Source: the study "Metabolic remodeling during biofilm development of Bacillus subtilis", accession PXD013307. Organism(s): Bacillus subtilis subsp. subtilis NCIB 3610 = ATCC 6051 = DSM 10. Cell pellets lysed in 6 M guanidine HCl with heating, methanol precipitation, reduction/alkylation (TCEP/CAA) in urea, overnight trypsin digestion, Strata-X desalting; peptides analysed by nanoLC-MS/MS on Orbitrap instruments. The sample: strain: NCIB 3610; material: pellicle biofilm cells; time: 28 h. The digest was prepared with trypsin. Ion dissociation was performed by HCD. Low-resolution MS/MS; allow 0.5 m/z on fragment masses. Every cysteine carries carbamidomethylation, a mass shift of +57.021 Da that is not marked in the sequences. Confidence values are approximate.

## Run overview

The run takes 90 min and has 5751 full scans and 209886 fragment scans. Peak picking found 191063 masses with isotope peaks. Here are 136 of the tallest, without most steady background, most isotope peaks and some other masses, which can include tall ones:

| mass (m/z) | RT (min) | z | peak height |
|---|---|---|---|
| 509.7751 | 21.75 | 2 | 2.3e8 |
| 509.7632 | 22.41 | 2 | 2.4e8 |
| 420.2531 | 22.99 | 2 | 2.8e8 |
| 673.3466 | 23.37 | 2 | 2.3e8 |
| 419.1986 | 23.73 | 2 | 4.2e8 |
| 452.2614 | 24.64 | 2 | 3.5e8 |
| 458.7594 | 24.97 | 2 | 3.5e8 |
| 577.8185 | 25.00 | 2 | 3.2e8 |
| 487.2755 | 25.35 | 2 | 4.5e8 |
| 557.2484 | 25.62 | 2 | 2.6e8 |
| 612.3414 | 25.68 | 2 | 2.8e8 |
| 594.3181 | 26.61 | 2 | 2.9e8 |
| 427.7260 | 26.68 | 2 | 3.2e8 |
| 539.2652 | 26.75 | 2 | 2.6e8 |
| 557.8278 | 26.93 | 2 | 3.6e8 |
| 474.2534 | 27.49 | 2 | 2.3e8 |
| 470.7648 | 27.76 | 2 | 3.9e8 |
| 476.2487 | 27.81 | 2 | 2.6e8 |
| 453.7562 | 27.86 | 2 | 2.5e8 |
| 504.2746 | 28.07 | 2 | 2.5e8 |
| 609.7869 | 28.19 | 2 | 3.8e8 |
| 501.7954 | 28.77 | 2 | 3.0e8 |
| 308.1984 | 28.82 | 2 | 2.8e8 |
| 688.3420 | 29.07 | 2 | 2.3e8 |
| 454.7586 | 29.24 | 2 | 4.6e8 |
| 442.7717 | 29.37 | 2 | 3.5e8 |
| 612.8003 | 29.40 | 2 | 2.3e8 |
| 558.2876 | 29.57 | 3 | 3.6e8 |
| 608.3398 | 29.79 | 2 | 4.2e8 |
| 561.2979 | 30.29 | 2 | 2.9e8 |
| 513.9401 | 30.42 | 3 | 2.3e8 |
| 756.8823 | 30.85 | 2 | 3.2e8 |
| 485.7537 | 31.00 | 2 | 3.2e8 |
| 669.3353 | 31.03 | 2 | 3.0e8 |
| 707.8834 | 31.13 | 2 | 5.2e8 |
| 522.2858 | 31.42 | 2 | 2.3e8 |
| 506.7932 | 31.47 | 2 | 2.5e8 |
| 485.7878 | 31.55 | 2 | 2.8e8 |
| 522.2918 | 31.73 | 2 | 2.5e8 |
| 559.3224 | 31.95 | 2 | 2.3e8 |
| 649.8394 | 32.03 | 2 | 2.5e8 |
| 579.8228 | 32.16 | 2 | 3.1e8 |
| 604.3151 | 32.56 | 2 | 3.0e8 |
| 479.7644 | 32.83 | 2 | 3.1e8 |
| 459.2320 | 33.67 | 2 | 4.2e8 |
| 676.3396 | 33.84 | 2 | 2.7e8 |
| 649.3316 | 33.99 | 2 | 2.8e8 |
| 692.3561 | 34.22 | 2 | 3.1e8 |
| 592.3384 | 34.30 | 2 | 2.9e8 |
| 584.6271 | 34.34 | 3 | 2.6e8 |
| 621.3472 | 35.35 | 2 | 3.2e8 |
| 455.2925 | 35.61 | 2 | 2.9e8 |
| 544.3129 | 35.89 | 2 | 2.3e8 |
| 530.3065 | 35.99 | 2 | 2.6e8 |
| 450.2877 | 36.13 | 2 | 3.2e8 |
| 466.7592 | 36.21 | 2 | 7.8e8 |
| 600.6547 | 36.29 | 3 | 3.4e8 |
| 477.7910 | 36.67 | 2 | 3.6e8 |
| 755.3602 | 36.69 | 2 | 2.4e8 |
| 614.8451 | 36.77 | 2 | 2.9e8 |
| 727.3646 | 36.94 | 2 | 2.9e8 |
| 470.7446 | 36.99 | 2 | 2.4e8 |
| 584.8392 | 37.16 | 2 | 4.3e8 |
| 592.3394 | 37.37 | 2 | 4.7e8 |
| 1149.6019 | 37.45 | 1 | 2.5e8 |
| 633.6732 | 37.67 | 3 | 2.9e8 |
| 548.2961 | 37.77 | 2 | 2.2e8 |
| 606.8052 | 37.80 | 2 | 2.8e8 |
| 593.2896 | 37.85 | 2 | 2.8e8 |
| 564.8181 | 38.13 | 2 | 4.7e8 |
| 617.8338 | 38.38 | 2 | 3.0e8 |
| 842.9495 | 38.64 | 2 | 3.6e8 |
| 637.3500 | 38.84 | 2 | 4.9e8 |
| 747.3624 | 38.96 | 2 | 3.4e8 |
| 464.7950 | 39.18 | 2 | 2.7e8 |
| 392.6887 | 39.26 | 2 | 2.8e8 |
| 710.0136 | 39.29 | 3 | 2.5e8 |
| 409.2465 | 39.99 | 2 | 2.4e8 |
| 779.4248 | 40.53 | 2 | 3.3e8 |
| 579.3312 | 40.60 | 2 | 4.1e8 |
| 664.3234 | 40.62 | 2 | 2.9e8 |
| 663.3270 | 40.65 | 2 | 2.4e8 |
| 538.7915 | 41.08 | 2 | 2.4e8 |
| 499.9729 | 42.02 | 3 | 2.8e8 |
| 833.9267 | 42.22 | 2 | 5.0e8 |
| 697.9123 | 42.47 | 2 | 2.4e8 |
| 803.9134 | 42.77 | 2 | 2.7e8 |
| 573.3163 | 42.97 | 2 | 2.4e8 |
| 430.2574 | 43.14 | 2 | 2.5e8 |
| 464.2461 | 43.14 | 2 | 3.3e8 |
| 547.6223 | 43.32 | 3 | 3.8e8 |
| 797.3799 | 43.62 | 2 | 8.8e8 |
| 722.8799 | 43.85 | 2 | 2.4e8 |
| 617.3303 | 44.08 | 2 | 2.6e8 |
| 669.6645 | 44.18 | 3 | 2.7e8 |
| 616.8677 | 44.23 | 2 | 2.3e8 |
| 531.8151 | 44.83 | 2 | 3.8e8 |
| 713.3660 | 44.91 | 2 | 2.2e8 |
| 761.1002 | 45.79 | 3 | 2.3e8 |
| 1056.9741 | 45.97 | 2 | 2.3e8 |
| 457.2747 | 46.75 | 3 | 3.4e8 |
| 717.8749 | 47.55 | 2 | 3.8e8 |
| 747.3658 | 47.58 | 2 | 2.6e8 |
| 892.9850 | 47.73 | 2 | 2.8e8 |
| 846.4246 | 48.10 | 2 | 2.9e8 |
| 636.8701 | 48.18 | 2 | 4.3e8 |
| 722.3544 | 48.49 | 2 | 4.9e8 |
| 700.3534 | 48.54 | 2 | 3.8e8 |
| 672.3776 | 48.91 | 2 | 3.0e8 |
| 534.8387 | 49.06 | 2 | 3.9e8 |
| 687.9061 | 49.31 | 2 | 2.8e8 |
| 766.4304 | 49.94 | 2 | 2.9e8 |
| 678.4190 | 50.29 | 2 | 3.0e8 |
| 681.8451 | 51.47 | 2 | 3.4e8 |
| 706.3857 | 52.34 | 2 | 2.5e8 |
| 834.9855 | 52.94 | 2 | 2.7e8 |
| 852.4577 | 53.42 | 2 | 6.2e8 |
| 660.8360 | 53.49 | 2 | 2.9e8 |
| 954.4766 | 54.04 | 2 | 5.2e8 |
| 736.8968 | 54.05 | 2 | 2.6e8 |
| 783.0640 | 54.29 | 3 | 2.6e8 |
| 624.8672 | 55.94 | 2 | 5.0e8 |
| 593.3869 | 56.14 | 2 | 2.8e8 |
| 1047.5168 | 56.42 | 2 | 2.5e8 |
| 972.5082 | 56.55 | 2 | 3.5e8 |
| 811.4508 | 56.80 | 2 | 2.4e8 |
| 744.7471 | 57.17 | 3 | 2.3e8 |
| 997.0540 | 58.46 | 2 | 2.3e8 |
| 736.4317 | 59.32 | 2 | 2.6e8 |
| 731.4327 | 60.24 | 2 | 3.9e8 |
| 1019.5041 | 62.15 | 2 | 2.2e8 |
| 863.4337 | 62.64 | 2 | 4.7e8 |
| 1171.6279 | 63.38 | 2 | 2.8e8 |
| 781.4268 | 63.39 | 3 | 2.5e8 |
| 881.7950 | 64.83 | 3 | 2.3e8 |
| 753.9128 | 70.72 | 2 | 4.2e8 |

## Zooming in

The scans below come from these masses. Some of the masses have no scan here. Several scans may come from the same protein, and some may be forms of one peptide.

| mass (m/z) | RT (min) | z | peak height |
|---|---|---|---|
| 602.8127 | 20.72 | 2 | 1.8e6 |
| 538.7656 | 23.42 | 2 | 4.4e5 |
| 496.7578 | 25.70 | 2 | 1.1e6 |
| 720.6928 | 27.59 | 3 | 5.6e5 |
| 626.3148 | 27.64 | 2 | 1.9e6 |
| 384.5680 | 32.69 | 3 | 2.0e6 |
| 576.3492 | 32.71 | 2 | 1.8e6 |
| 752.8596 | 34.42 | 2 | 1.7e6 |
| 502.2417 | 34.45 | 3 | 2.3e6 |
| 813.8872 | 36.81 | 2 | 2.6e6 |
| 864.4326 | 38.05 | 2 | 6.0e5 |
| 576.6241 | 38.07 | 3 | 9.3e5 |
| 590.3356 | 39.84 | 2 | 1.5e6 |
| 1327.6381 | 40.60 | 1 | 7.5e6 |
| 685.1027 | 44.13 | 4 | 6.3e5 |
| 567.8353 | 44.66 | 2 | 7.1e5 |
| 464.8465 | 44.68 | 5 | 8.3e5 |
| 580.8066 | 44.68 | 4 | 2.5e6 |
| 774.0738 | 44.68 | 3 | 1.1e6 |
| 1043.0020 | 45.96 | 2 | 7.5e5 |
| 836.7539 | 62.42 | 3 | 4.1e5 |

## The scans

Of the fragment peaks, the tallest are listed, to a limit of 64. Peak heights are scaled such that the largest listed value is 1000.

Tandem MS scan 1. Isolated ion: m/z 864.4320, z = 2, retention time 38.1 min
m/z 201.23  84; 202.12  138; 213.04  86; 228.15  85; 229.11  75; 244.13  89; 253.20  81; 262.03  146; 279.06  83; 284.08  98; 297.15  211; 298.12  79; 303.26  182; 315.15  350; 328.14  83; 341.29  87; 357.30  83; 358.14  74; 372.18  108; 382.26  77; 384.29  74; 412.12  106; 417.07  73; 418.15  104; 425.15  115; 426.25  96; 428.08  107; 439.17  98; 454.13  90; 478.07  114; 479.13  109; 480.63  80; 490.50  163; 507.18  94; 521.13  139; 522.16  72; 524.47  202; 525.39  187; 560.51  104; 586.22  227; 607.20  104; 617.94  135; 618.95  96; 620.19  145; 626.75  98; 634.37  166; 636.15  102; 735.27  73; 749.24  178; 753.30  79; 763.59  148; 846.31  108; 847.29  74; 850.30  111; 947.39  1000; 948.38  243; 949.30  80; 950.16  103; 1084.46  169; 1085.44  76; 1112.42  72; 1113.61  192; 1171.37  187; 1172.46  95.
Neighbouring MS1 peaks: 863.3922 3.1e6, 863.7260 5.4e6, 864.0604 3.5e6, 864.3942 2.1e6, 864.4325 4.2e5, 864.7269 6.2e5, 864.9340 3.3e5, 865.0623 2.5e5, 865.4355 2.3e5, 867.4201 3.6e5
Proposed sequence: NSIIESHPMVLNSMR
P(correct): 99%
Also possible: n/a
Source protein: Xylose repressor (xylR, P94490)
Ion assignments: 202.12 -> b2 | 297.15 -> b3-H2O | 315.15 -> b3 | 428.08 -> b4 | 507.18 -> y4 | 586.22 -> y10++ | 620.19 -> y5 | 753.30 -> a7 | 850.30 -> y7 | 947.39 -> y8 | 948.38 -> y8 isotope | 1084.46 -> y9 | 1085.44 -> y9 isotope | 1171.37 -> y10 | 1172.46 -> y10 isotope

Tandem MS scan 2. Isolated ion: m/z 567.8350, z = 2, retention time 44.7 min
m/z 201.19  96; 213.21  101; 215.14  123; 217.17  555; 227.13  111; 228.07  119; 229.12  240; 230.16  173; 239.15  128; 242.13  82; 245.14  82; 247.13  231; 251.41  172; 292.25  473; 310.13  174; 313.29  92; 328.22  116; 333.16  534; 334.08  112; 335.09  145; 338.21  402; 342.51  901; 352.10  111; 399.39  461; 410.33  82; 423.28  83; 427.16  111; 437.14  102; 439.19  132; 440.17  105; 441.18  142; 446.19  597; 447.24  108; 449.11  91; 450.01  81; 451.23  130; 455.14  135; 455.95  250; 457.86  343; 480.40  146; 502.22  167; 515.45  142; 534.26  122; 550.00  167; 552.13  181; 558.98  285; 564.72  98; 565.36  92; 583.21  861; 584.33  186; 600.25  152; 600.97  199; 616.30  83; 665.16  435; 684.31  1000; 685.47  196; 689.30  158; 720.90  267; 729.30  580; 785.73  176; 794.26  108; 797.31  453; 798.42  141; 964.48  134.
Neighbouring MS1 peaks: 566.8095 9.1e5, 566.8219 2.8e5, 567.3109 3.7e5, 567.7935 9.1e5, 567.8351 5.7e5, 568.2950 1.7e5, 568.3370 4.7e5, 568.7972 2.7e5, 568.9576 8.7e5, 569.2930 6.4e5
Proposed sequence: (pyro)-QLILTHISAR
P(correct): 99%
Also possible: n/a
Source protein: Ribonuclease Z (rnz, P54548)
Ion assignments: 228.07 -> y2-H2O | 292.25 -> y5++ | 310.13 -> a3 | 333.16 -> y3 | 338.21 -> b3 | 342.51 -> y6++ | 399.39 -> y7++ | 423.28 -> a4 | 446.19 -> y4 | 447.24 -> y4 isotope | 451.23 -> b4 | 455.95 -> y8++ | 534.26 -> b5-H2O | 558.98 -> precursor-H2O++ | 583.21 -> y5 | 584.33 -> y5 isotope | 684.31 -> y6 | 685.47 -> y6 isotope | 689.30 -> b6 | 797.31 -> y7 | 798.42 -> y7 isotope

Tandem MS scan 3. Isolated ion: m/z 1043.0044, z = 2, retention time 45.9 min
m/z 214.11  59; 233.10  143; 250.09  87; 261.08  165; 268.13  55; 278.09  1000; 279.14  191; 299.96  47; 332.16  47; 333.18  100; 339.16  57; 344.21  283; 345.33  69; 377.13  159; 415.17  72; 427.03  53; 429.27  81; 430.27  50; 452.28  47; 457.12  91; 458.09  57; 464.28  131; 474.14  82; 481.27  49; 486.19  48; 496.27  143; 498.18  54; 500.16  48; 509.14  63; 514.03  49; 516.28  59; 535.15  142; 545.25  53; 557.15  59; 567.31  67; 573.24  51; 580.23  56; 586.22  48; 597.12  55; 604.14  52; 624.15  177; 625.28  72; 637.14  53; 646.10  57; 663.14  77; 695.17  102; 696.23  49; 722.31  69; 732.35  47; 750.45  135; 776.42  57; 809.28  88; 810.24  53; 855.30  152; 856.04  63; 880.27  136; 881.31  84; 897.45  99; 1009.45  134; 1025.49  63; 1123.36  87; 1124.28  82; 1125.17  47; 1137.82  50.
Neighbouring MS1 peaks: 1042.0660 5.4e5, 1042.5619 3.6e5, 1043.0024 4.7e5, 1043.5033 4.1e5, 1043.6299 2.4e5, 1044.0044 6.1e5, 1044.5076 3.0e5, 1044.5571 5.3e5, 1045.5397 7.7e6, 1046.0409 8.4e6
Proposed sequence: YNVPVFIENEANAGAYGEK
P(correct): 99%
Also possible: n/a
Source protein: Xylose repressor (xylR, P94490)
Ion assignments: 250.09 -> a2 | 261.08 -> b2-NH3 | 278.09 -> b2 | 333.18 -> y3 | 377.13 -> b3 | 457.12 -> b4-NH3 | 474.14 -> b4 | 496.27 -> y4 | 545.25 -> a5 | 567.31 -> y5 | 573.24 -> b5 | 624.15 -> y6 | 625.28 -> y6 isotope | 695.17 -> y7 | 696.23 -> y7 isotope | 809.28 -> y8 | 810.24 -> y8 isotope | 855.30 -> y16++ | 880.27 -> y9 | 881.31 -> y9 isotope | 1009.45 -> y10 | 1123.36 -> y11

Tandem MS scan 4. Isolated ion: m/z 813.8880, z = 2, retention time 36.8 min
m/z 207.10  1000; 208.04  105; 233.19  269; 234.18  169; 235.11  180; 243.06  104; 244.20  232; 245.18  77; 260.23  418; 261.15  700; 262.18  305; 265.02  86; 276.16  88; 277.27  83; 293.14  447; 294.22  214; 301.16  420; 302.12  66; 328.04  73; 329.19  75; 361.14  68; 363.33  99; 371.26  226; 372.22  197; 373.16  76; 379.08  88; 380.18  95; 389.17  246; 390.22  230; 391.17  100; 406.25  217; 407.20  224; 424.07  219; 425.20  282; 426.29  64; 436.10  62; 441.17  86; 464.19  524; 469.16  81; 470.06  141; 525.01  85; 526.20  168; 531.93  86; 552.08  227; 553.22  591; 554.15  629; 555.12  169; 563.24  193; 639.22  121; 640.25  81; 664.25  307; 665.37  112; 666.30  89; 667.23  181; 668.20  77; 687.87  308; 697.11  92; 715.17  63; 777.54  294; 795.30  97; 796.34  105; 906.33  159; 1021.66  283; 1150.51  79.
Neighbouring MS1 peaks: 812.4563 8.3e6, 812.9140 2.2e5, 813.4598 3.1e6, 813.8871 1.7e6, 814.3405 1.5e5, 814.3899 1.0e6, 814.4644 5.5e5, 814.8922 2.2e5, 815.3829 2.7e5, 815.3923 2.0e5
Proposed sequence: SFQGGEDELTVYGPK
P(correct): 99%
Also possible: n/a
Source protein: Ribonuclease Z (rnz, P54548)
Ion assignments: 207.10 -> a2 | 235.11 -> b2 | 244.20 -> y2 | 301.16 -> y3 | 363.33 -> b3 | 389.17 -> y7++ | 464.19 -> y4 | 563.24 -> y5 | 664.25 -> y6 | 665.37 -> y6 isotope | 697.11 -> y13++ | 777.54 -> y7 | 906.33 -> y8 | 1021.66 -> y9 | 1150.51 -> y10

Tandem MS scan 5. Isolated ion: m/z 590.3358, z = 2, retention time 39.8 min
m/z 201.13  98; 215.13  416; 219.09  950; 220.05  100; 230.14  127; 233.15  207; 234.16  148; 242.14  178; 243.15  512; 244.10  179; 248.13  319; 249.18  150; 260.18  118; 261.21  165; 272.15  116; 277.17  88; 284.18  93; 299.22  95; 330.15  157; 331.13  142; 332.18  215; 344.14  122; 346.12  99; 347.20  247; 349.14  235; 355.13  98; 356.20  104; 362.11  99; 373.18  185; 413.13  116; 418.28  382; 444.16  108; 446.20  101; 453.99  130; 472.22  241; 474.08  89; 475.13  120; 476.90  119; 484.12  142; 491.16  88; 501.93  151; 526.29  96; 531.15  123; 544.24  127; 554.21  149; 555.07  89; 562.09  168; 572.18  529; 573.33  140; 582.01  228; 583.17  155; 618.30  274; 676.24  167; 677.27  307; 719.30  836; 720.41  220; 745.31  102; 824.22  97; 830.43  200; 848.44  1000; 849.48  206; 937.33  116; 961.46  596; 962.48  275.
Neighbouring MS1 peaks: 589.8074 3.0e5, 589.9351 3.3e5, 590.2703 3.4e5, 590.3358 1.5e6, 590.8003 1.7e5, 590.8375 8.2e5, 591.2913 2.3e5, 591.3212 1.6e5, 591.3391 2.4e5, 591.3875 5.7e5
Proposed sequence: AFIETSLAVTK
P(correct): 99%
Also possible: n/a
Source protein: Ribonuclease Z (rnz, P54548)
Ion assignments: 201.13 -> b2-H2O | 219.09 -> b2 | 230.14 -> y2-H2O | 248.13 -> y2 | 330.15 -> y3-NH3 | 332.18 -> b3 | 347.20 -> y3 | 418.28 -> y4 | 544.24 -> b5-H2O | 618.30 -> y6 | 719.30 -> y7 | 720.41 -> y7 isotope | 830.43 -> y8-H2O | 848.44 -> y8 | 849.48 -> y8 isotope | 961.46 -> y9 | 962.48 -> y9 isotope

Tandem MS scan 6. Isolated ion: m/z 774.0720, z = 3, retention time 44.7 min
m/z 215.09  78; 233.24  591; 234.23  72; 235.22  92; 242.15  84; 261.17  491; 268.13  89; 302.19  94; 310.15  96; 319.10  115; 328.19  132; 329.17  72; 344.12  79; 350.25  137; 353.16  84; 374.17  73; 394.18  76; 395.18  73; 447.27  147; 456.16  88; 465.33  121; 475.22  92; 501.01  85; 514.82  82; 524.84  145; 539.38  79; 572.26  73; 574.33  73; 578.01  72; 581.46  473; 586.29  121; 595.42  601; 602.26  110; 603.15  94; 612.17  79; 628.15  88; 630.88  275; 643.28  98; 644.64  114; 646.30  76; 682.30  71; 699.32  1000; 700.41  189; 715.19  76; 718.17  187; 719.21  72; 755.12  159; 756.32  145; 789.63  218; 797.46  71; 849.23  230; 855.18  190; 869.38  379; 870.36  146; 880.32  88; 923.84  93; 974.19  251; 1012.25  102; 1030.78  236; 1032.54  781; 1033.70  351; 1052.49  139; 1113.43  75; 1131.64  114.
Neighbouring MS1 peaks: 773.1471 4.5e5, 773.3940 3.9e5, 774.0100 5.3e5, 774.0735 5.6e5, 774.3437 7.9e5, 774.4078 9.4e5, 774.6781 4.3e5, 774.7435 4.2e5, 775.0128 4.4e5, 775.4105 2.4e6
Proposed sequence: IFITHMHGDHVYGLPGLLGSR
P(correct): 99%
Also possible: n/a
Source protein: Ribonuclease Z (rnz, P54548)
Ion assignments: 233.24 -> a2 | 261.17 -> b2 | 319.10 -> y3 | 350.25 -> y7++ | 374.17 -> b3 | 447.27 -> a4 | 475.22 -> b4 | 586.29 -> b10-H2O++ | 595.42 -> b10++ | 602.26 -> y6 | 682.30 -> y7-NH3 | 699.32 -> y7 | 700.41 -> y7 isotope | 755.12 -> b13++ | 789.63 -> y15++ | 855.18 -> y16++ | 869.38 -> y9 | 870.36 -> y9 isotope | 880.32 -> b7 | 923.84 -> y17++ | 974.19 -> y18++ | 1030.78 -> y19++ | 1032.54 -> y10 | 1033.70 -> y10 isotope | 1052.49 -> b9 | 1131.64 -> y11

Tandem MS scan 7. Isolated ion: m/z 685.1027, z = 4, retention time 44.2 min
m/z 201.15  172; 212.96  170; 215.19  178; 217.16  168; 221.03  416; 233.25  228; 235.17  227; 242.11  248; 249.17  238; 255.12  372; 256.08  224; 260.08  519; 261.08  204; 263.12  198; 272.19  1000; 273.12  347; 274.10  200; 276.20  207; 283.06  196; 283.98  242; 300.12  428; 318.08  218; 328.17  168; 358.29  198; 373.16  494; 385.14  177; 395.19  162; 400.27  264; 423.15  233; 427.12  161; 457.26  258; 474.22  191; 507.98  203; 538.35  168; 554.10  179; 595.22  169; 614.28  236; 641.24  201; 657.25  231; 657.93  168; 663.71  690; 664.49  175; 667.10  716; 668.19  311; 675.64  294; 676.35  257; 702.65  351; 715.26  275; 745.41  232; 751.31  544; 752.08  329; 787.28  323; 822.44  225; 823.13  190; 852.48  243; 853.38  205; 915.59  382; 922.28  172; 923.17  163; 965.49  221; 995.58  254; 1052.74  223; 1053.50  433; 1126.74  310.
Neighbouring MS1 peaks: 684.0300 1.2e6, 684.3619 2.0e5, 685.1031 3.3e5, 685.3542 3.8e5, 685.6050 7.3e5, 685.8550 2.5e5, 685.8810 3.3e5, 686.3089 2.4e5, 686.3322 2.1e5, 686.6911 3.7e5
Proposed sequence: SVWLFDCGEATQHQILHTTIKPR
P(correct): 99%
Also possible: n/a
Source protein: Ribonuclease Z (rnz, P54548)
Ion assignments: 255.12 -> y2-NH3 | 272.19 -> y2 | 358.29 -> y6++ | 373.16 -> b3 | 400.27 -> y3 | 614.28 -> y5 | 702.65 -> y18+++ | 751.31 -> y19+++ | 787.28 -> y13++ | 822.44 -> y14++ | 852.48 -> y7 | 915.59 -> y16++ | 965.49 -> y8 or b8 | 995.58 -> y17++ | 1053.50 -> y18++ or b18-H2O++ | 1126.74 -> y19++

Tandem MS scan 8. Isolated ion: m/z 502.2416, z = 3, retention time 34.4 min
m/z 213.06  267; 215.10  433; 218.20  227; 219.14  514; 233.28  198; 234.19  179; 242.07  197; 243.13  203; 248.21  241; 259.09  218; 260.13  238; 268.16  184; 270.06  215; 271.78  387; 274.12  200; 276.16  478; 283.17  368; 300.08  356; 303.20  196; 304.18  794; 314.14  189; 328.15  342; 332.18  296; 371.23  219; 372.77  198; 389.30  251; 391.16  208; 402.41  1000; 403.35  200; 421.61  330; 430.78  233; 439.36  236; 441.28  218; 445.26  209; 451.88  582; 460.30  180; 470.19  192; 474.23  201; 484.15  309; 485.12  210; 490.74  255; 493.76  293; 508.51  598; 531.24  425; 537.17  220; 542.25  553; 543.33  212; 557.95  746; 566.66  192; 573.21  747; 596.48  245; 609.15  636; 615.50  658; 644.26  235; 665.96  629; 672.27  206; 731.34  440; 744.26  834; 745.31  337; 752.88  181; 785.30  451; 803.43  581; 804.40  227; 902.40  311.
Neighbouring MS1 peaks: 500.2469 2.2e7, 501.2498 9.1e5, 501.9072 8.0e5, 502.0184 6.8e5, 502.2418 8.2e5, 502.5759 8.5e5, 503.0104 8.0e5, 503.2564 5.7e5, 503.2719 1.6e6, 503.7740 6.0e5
Proposed sequence: DCDVLVHEATFAK
P(correct): 99%
Also possible: n/a
Source protein: Ribonuclease Z (rnz, P54548)
Ion assignments: 218.20 -> y2 | 276.16 -> b2 | 391.16 -> b3 | 402.41 -> y7++ | 451.88 -> y8++ | 508.51 -> y9++ | 537.17 -> y5 | 557.95 -> y10++ | 615.50 -> y11++ | 644.26 -> b11++ | 803.43 -> y7 | 804.40 -> y7 isotope | 902.40 -> y8

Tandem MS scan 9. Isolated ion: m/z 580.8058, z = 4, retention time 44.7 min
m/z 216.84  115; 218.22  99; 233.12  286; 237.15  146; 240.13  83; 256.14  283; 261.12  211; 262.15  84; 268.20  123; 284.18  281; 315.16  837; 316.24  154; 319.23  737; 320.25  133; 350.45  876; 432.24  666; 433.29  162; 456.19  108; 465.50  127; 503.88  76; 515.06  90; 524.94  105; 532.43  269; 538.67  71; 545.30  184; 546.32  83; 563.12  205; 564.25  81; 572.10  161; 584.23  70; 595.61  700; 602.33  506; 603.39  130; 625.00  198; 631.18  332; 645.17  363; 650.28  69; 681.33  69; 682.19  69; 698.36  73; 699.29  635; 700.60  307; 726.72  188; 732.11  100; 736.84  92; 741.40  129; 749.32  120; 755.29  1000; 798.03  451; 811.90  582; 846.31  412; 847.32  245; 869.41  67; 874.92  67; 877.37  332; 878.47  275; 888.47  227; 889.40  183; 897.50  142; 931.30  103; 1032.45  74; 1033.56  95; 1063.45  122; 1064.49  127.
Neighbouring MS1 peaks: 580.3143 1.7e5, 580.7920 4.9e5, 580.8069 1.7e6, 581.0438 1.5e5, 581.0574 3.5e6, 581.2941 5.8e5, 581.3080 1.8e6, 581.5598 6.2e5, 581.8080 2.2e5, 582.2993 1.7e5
Same neutral mass as scan 6, at another charge and at about the same time. Recurring here: scan 6's b10++, b13++, y3, y6, y7, y7++, y9 and y10.
Proposed sequence: IFITHMHGDHVYGLPGLLGSR
P(correct): 99%
Also possible: n/a
Source protein: Ribonuclease Z (rnz, P54548)
Ion assignments: 216.84 -> y4++ | 233.12 -> a2 | 261.12 -> b2 | 262.15 -> y2 | 319.23 -> y3 | 350.45 -> y7++ | 432.24 -> y4 | 433.29 -> y4 isotope | 503.88 -> b13+++ | 545.30 -> y5 | 546.32 -> y5 isotope | 595.61 -> b10++ | 602.33 -> y6 | 603.39 -> y6 isotope | 645.17 -> b11++ | 681.33 -> y7-H2O | 699.29 -> y7 | 755.29 -> b13++ | 869.41 -> y9 | 888.47 -> b16++ | 1032.45 -> y10 | 1064.49 -> b20-H2O++

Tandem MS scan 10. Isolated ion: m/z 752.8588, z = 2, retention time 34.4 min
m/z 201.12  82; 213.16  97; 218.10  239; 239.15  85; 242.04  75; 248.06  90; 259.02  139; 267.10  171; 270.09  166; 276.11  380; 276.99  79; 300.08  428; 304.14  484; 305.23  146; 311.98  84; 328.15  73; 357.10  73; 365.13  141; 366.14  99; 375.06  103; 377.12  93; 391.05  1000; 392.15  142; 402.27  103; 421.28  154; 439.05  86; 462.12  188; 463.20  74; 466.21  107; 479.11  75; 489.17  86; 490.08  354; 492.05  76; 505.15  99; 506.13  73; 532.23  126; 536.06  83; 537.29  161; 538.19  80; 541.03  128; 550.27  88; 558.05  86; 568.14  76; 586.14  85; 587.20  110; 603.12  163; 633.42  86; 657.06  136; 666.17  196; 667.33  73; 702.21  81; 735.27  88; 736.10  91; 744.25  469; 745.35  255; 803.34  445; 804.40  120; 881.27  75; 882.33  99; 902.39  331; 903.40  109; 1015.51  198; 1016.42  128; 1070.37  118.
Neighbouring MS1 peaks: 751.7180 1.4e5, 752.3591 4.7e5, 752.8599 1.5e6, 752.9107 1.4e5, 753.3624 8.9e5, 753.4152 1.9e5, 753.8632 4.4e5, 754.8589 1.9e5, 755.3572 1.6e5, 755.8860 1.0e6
The same neutral mass as scan 8, at another charge and at about the same time. Shared peaks include scan 8's b2, b3, y2, y5, y7, y7++, y8 and y10++.
Proposed sequence: DCDVLVHEATFAK
P(correct): 99%
Also possible: n/a
Source protein: Ribonuclease Z (rnz, P54548)
Ion assignments: 218.10 -> y2 | 248.06 -> a2 | 276.11 -> b2 | 365.13 -> y3 | 391.05 -> b3 | 392.15 -> b3 isotope | 402.27 -> y7++ | 462.12 -> a4 | 466.21 -> y4 | 490.08 -> b4 | 537.29 -> y5 | 558.05 -> y10++ | 603.12 -> b5 | 666.17 -> y6 | 667.33 -> y6 isotope | 702.21 -> b6 | 744.25 -> precursor-H2O++ | 803.34 -> y7 | 804.40 -> y7 isotope | 902.39 -> y8 | 903.40 -> y8 isotope | 1015.51 -> y9 | 1016.42 -> y9 isotope

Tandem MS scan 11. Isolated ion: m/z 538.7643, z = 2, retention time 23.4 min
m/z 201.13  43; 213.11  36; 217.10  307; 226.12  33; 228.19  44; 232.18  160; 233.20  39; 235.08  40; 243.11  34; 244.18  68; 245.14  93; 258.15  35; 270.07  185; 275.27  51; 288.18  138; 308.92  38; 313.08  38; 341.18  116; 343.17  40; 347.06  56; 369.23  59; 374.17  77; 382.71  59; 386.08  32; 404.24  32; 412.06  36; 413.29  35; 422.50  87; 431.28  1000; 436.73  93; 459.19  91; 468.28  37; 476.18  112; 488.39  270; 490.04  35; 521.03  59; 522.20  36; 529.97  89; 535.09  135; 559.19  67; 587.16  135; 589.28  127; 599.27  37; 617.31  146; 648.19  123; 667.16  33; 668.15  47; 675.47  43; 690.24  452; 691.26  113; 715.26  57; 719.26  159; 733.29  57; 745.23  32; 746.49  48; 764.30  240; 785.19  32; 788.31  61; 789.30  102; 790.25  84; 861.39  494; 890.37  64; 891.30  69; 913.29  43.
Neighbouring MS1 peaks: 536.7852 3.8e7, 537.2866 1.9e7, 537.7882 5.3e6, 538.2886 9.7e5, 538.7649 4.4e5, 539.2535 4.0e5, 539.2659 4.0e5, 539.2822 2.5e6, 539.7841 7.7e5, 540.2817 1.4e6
Proposed sequence: GETVTLEDGR
P(correct): 99%
Also possible: n/a
Source protein: Ribonuclease Z (rnz, P54548)
Ion assignments: 232.18 -> y2 | 270.07 -> b3-H2O | 288.18 -> b3 | 347.06 -> y3 | 369.23 -> b4-H2O | 459.19 -> y4-NH3 | 476.18 -> y4 | 488.39 -> b5 | 529.97 -> precursor-H2O++ | 589.28 -> y5 | 690.24 -> y6 | 691.26 -> y6 isotope | 789.30 -> y7 | 890.37 -> y8

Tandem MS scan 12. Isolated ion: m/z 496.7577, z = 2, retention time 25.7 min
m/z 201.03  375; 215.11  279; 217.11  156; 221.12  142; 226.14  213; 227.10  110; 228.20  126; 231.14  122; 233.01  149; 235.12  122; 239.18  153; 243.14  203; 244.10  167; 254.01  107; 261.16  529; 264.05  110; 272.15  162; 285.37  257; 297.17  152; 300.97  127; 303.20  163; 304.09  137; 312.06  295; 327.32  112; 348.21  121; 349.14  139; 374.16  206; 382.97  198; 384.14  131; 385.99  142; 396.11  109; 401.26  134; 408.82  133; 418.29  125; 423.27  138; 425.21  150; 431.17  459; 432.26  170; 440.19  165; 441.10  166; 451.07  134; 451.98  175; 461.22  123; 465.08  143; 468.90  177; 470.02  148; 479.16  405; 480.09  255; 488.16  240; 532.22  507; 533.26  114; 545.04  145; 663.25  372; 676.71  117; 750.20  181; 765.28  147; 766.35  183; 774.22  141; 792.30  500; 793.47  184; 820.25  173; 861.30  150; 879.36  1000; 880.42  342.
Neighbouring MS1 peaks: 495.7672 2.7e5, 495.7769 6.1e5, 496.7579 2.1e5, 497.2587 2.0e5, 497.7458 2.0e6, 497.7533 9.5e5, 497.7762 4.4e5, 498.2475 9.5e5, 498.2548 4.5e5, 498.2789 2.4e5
Proposed sequence: LSEMTGLNK
P(correct): 99%
Also possible: n/a
Source protein: Xylose repressor (xylR, P94490)
Ion assignments: 201.03 -> b2 | 261.16 -> y2 | 312.06 -> b3-H2O | 374.16 -> y3 | 431.17 -> y4 | 432.26 -> y4 isotope | 440.19 -> y8++ | 461.22 -> b4 | 532.22 -> y5 | 533.26 -> y5 isotope | 663.25 -> y6 | 792.30 -> y7 | 793.47 -> y7 isotope | 861.30 -> y8-H2O | 879.36 -> y8 | 880.42 -> y8 isotope

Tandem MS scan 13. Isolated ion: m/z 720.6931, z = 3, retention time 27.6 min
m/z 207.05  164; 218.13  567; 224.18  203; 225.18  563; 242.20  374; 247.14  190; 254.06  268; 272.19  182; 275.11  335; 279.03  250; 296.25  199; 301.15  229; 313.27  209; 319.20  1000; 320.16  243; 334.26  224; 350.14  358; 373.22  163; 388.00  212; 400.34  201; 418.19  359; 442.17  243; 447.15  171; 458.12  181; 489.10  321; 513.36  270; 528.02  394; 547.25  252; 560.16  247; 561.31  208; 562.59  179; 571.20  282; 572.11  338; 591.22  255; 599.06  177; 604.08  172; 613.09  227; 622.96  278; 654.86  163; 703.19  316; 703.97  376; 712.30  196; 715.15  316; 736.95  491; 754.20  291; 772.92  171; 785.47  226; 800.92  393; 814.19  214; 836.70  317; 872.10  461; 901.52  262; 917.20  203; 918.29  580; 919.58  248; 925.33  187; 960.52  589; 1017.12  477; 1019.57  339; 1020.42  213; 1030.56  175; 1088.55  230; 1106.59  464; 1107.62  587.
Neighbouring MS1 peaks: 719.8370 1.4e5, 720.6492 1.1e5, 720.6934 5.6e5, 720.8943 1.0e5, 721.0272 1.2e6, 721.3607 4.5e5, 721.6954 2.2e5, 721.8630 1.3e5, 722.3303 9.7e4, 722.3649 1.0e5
Proposed sequence: KLAYDYYHSTTEQAAVTAK
P(correct): 99%
Also possible: n/a
Source protein: Ribonuclease Z (rnz, P54548)
Ion assignments: 218.13 -> y2 | 224.18 -> b2-H2O | 225.18 -> b2-NH3 | 242.20 -> b2 | 296.25 -> b5++ or b3-NH3 | 301.15 -> y3-H2O | 313.27 -> b3 | 319.20 -> y3 | 418.19 -> y4 | 528.02 -> b8++ | 571.20 -> b9++ | 591.22 -> b5 | 703.97 -> y13++ | 736.95 -> b12++ | 785.47 -> y14++ | 800.92 -> b13++ | 836.70 -> b14++ | 872.10 -> b15++ | 1019.57 -> y10 | 1020.42 -> y10 isotope | 1088.55 -> y11-H2O | 1106.59 -> y11

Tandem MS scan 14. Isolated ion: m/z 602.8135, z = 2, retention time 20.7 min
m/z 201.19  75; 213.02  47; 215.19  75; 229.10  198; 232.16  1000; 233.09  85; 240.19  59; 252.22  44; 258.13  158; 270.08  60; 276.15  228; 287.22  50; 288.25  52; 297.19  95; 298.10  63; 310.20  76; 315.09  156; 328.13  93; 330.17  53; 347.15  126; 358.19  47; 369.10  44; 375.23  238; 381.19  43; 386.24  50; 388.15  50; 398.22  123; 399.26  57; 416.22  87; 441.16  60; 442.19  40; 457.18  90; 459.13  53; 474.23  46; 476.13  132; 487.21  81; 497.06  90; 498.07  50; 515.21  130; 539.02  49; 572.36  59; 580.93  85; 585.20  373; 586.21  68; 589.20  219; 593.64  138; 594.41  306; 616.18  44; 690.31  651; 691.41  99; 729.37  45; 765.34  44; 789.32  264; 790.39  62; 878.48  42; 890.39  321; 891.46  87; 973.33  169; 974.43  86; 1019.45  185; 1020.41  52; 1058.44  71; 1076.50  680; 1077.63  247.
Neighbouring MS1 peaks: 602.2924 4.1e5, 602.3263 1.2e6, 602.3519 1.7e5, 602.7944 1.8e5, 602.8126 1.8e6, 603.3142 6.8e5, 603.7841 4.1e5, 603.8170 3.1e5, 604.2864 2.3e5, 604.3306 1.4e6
Relative to scan 11, this peptide measures about 128.10 Da heavier. The peaks in common include scan 11's y2, y3, y4, y5, y6, y7 and y8. Moved by the same mass: scan 11's b3 to 416.22 (b4 here), b5 to 616.18 (b6 here).
Proposed sequence: KGETVTLEDGR
P(correct): 99%
Also possible: n/a
Source protein: Ribonuclease Z (rnz, P54548)
Ion assignments: 232.16 -> y2 | 258.13 -> b5++ | 287.22 -> a3 | 297.19 -> b3-H2O | 315.09 -> b3 | 330.17 -> y3-NH3 | 347.15 -> y3 | 388.15 -> a4 | 398.22 -> b4-H2O | 416.22 -> b4 | 459.13 -> y4-NH3 | 476.13 -> y4 | 487.21 -> a5 or b9++ | 515.21 -> b5 | 589.20 -> y5 | 593.64 -> precursor-H2O++ | 616.18 -> b6 | 690.31 -> y6 | 691.41 -> y6 isotope | 729.37 -> b7 | 789.32 -> y7 | 790.39 -> y7 isotope | 890.39 -> y8 | 891.46 -> y8 isotope | 973.33 -> b9 | 974.43 -> b9 isotope | 1019.45 -> y9 | 1020.41 -> y9 isotope | 1058.44 -> y10-H2O | 1076.50 -> y10 | 1077.63 -> y10 isotope

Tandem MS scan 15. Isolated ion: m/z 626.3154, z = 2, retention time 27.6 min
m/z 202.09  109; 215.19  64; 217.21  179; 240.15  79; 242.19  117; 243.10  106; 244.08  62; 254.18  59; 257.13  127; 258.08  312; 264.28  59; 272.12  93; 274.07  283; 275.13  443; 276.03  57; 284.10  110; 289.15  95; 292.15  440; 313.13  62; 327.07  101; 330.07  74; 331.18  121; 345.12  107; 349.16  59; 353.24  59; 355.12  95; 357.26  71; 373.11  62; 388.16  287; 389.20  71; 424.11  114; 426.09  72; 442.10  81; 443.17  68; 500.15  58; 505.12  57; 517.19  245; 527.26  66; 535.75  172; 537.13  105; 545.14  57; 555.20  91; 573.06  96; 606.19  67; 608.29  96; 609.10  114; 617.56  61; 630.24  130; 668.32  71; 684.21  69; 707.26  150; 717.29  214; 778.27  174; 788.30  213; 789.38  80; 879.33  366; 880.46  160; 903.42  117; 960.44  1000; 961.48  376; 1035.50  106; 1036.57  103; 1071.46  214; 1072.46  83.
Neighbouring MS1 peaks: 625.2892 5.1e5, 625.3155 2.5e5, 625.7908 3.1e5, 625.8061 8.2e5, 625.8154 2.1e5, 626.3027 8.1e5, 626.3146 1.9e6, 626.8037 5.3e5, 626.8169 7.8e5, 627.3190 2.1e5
Proposed sequence: YQGDASLELQK
P(correct): 99%
Also possible: n/a
Source protein: Ribonuclease Z (rnz, P54548)
Ion assignments: 257.13 -> y2-H2O | 258.08 -> y2-NH3 | 274.07 -> b2-H2O | 275.13 -> y2 | 292.15 -> b2 | 349.16 -> b3 | 388.16 -> y3 | 389.20 -> y3 isotope | 500.15 -> y4-NH3 | 517.19 -> y4 | 630.24 -> y5 | 707.26 -> a7 | 717.29 -> y6 | 788.30 -> y7 | 789.38 -> y7 isotope | 903.42 -> y8 | 960.44 -> y9 | 961.48 -> y9 isotope | 1071.46 -> y10-NH3 | 1072.46 -> y10-NH3 isotope

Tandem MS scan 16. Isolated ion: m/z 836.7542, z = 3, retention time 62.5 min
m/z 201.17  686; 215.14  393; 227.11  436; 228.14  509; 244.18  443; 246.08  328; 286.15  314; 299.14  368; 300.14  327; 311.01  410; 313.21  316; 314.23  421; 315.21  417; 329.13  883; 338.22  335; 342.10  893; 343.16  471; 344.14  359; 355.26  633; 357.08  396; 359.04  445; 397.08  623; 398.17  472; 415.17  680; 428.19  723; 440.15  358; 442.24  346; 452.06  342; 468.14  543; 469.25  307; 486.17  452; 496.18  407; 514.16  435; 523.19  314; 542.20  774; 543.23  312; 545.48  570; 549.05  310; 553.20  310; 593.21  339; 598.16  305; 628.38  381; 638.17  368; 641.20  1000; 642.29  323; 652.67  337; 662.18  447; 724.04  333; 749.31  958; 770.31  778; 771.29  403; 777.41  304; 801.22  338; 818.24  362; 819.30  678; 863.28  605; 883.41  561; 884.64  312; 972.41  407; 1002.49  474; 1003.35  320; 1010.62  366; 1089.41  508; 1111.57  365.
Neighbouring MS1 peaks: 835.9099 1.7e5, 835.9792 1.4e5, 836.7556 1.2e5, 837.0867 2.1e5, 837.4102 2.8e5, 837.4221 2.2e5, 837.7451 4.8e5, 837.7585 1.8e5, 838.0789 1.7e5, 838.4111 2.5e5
Proposed sequence: EAVDVFPNSVAAYDFLEVNVPRG
P(correct): 99%
Also possible: n/a
Source protein: Ribonuclease Z (rnz, P54548)
Ion assignments: 329.13 -> y3 | 415.17 -> b4 | 428.19 -> y4 | 514.16 -> b5 | 542.20 -> y5 | 543.23 -> y5 isotope | 641.20 -> y6 | 642.29 -> y6 isotope | 770.31 -> y7 | 771.29 -> y7 isotope | 819.30 -> y15++ | 883.41 -> y8

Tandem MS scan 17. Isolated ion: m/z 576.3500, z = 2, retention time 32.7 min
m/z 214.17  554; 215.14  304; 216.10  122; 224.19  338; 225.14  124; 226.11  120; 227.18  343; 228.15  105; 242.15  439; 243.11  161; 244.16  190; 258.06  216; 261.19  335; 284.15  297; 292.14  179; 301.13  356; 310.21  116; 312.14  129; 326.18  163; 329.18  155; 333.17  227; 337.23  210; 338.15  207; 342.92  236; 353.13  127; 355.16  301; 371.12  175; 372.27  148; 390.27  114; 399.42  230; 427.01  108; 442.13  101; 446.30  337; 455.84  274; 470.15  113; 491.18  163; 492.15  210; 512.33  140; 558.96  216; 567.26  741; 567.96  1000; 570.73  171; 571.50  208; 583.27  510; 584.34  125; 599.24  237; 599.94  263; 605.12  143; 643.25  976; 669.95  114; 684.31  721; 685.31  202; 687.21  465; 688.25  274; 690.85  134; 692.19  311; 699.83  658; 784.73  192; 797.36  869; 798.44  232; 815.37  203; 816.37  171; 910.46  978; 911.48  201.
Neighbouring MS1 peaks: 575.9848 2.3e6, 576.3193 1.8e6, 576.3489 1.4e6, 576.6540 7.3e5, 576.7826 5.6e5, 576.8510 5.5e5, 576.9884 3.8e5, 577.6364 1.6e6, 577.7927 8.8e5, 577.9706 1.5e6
Relative to scan 2, this peptide measures about 17.03 Da heavier. Shared peaks include that scan's y3, y4, y5, y5++, y6, y7, y7++ and y8++. Moved by the same mass: scan 2's b3 to 355.16.
Proposed sequence: QLILTHISAR
P(correct): 99%
Also possible: n/a
Source protein: Ribonuclease Z (rnz, P54548)
Ion assignments: 214.17 -> a2 | 242.15 -> b2 | 292.14 -> y5++ | 333.17 -> y3 | 337.23 -> b3-H2O | 355.16 -> b3 | 399.42 -> y7++ | 446.30 -> y4 | 455.84 -> y8++ | 512.33 -> y9++ | 567.26 -> precursor-H2O++ | 583.27 -> y5 | 584.34 -> y5 isotope | 684.31 -> y6 | 685.31 -> y6 isotope | 797.36 -> y7 | 798.44 -> y7 isotope | 910.46 -> y8 | 911.48 -> y8 isotope

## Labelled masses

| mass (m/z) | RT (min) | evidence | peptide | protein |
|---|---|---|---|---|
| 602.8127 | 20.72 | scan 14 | KGETVTLEDGR | rnz |
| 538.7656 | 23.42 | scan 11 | GETVTLEDGR | rnz |
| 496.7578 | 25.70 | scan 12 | LSEMTGLNK | xylR |
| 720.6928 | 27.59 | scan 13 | KLAYDYYHSTTEQAAVTAK | rnz |
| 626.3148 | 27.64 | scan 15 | YQGDASLELQK | rnz |
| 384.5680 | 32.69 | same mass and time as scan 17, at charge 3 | QLILTHISAR | rnz |
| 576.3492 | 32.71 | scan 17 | QLILTHISAR | rnz |
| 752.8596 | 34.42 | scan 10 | DCDVLVHEATFAK | rnz |
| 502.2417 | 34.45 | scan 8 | DCDVLVHEATFAK | rnz |
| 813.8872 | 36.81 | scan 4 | SFQGGEDELTVYGPK | rnz |
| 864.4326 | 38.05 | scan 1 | NSIIESHPMVLNSMR | xylR |
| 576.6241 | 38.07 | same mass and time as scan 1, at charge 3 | NSIIESHPMVLNSMR | xylR |
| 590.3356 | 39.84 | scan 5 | AFIETSLAVTK | rnz |
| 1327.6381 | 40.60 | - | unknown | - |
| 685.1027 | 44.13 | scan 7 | SVWLFDCGEATQHQILHTTIKPR | rnz |
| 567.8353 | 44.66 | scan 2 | (pyro)-QLILTHISAR | rnz |
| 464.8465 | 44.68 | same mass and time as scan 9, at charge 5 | IFITHMHGDHVYGLPGLLGSR | rnz |
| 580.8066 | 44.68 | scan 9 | IFITHMHGDHVYGLPGLLGSR | rnz |
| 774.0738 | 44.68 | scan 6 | IFITHMHGDHVYGLPGLLGSR | rnz |
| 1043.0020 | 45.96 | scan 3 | YNVPVFIENEANAGAYGEK | xylR |
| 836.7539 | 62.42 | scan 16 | EAVDVFPNSVAAYDFLEVNVPRG | rnz |

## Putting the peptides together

- Scans 1, 3 and 12: 3 peptides of Xylose repressor (xylR, P94490). These scans cover residues 32-40, 179-197 and 325-339 of its 384 residues.
- Scans 2, 4, 5, 6, 7, 8, 9, 10, 11, 13, 14, 15, 16 and 17: 11 peptides of Ribonuclease Z (rnz, P54548). These scans cover residues 32-54, 59-94, 98-108, 179-189, 224-236, 240-258 and 264-307 of its 307 residues.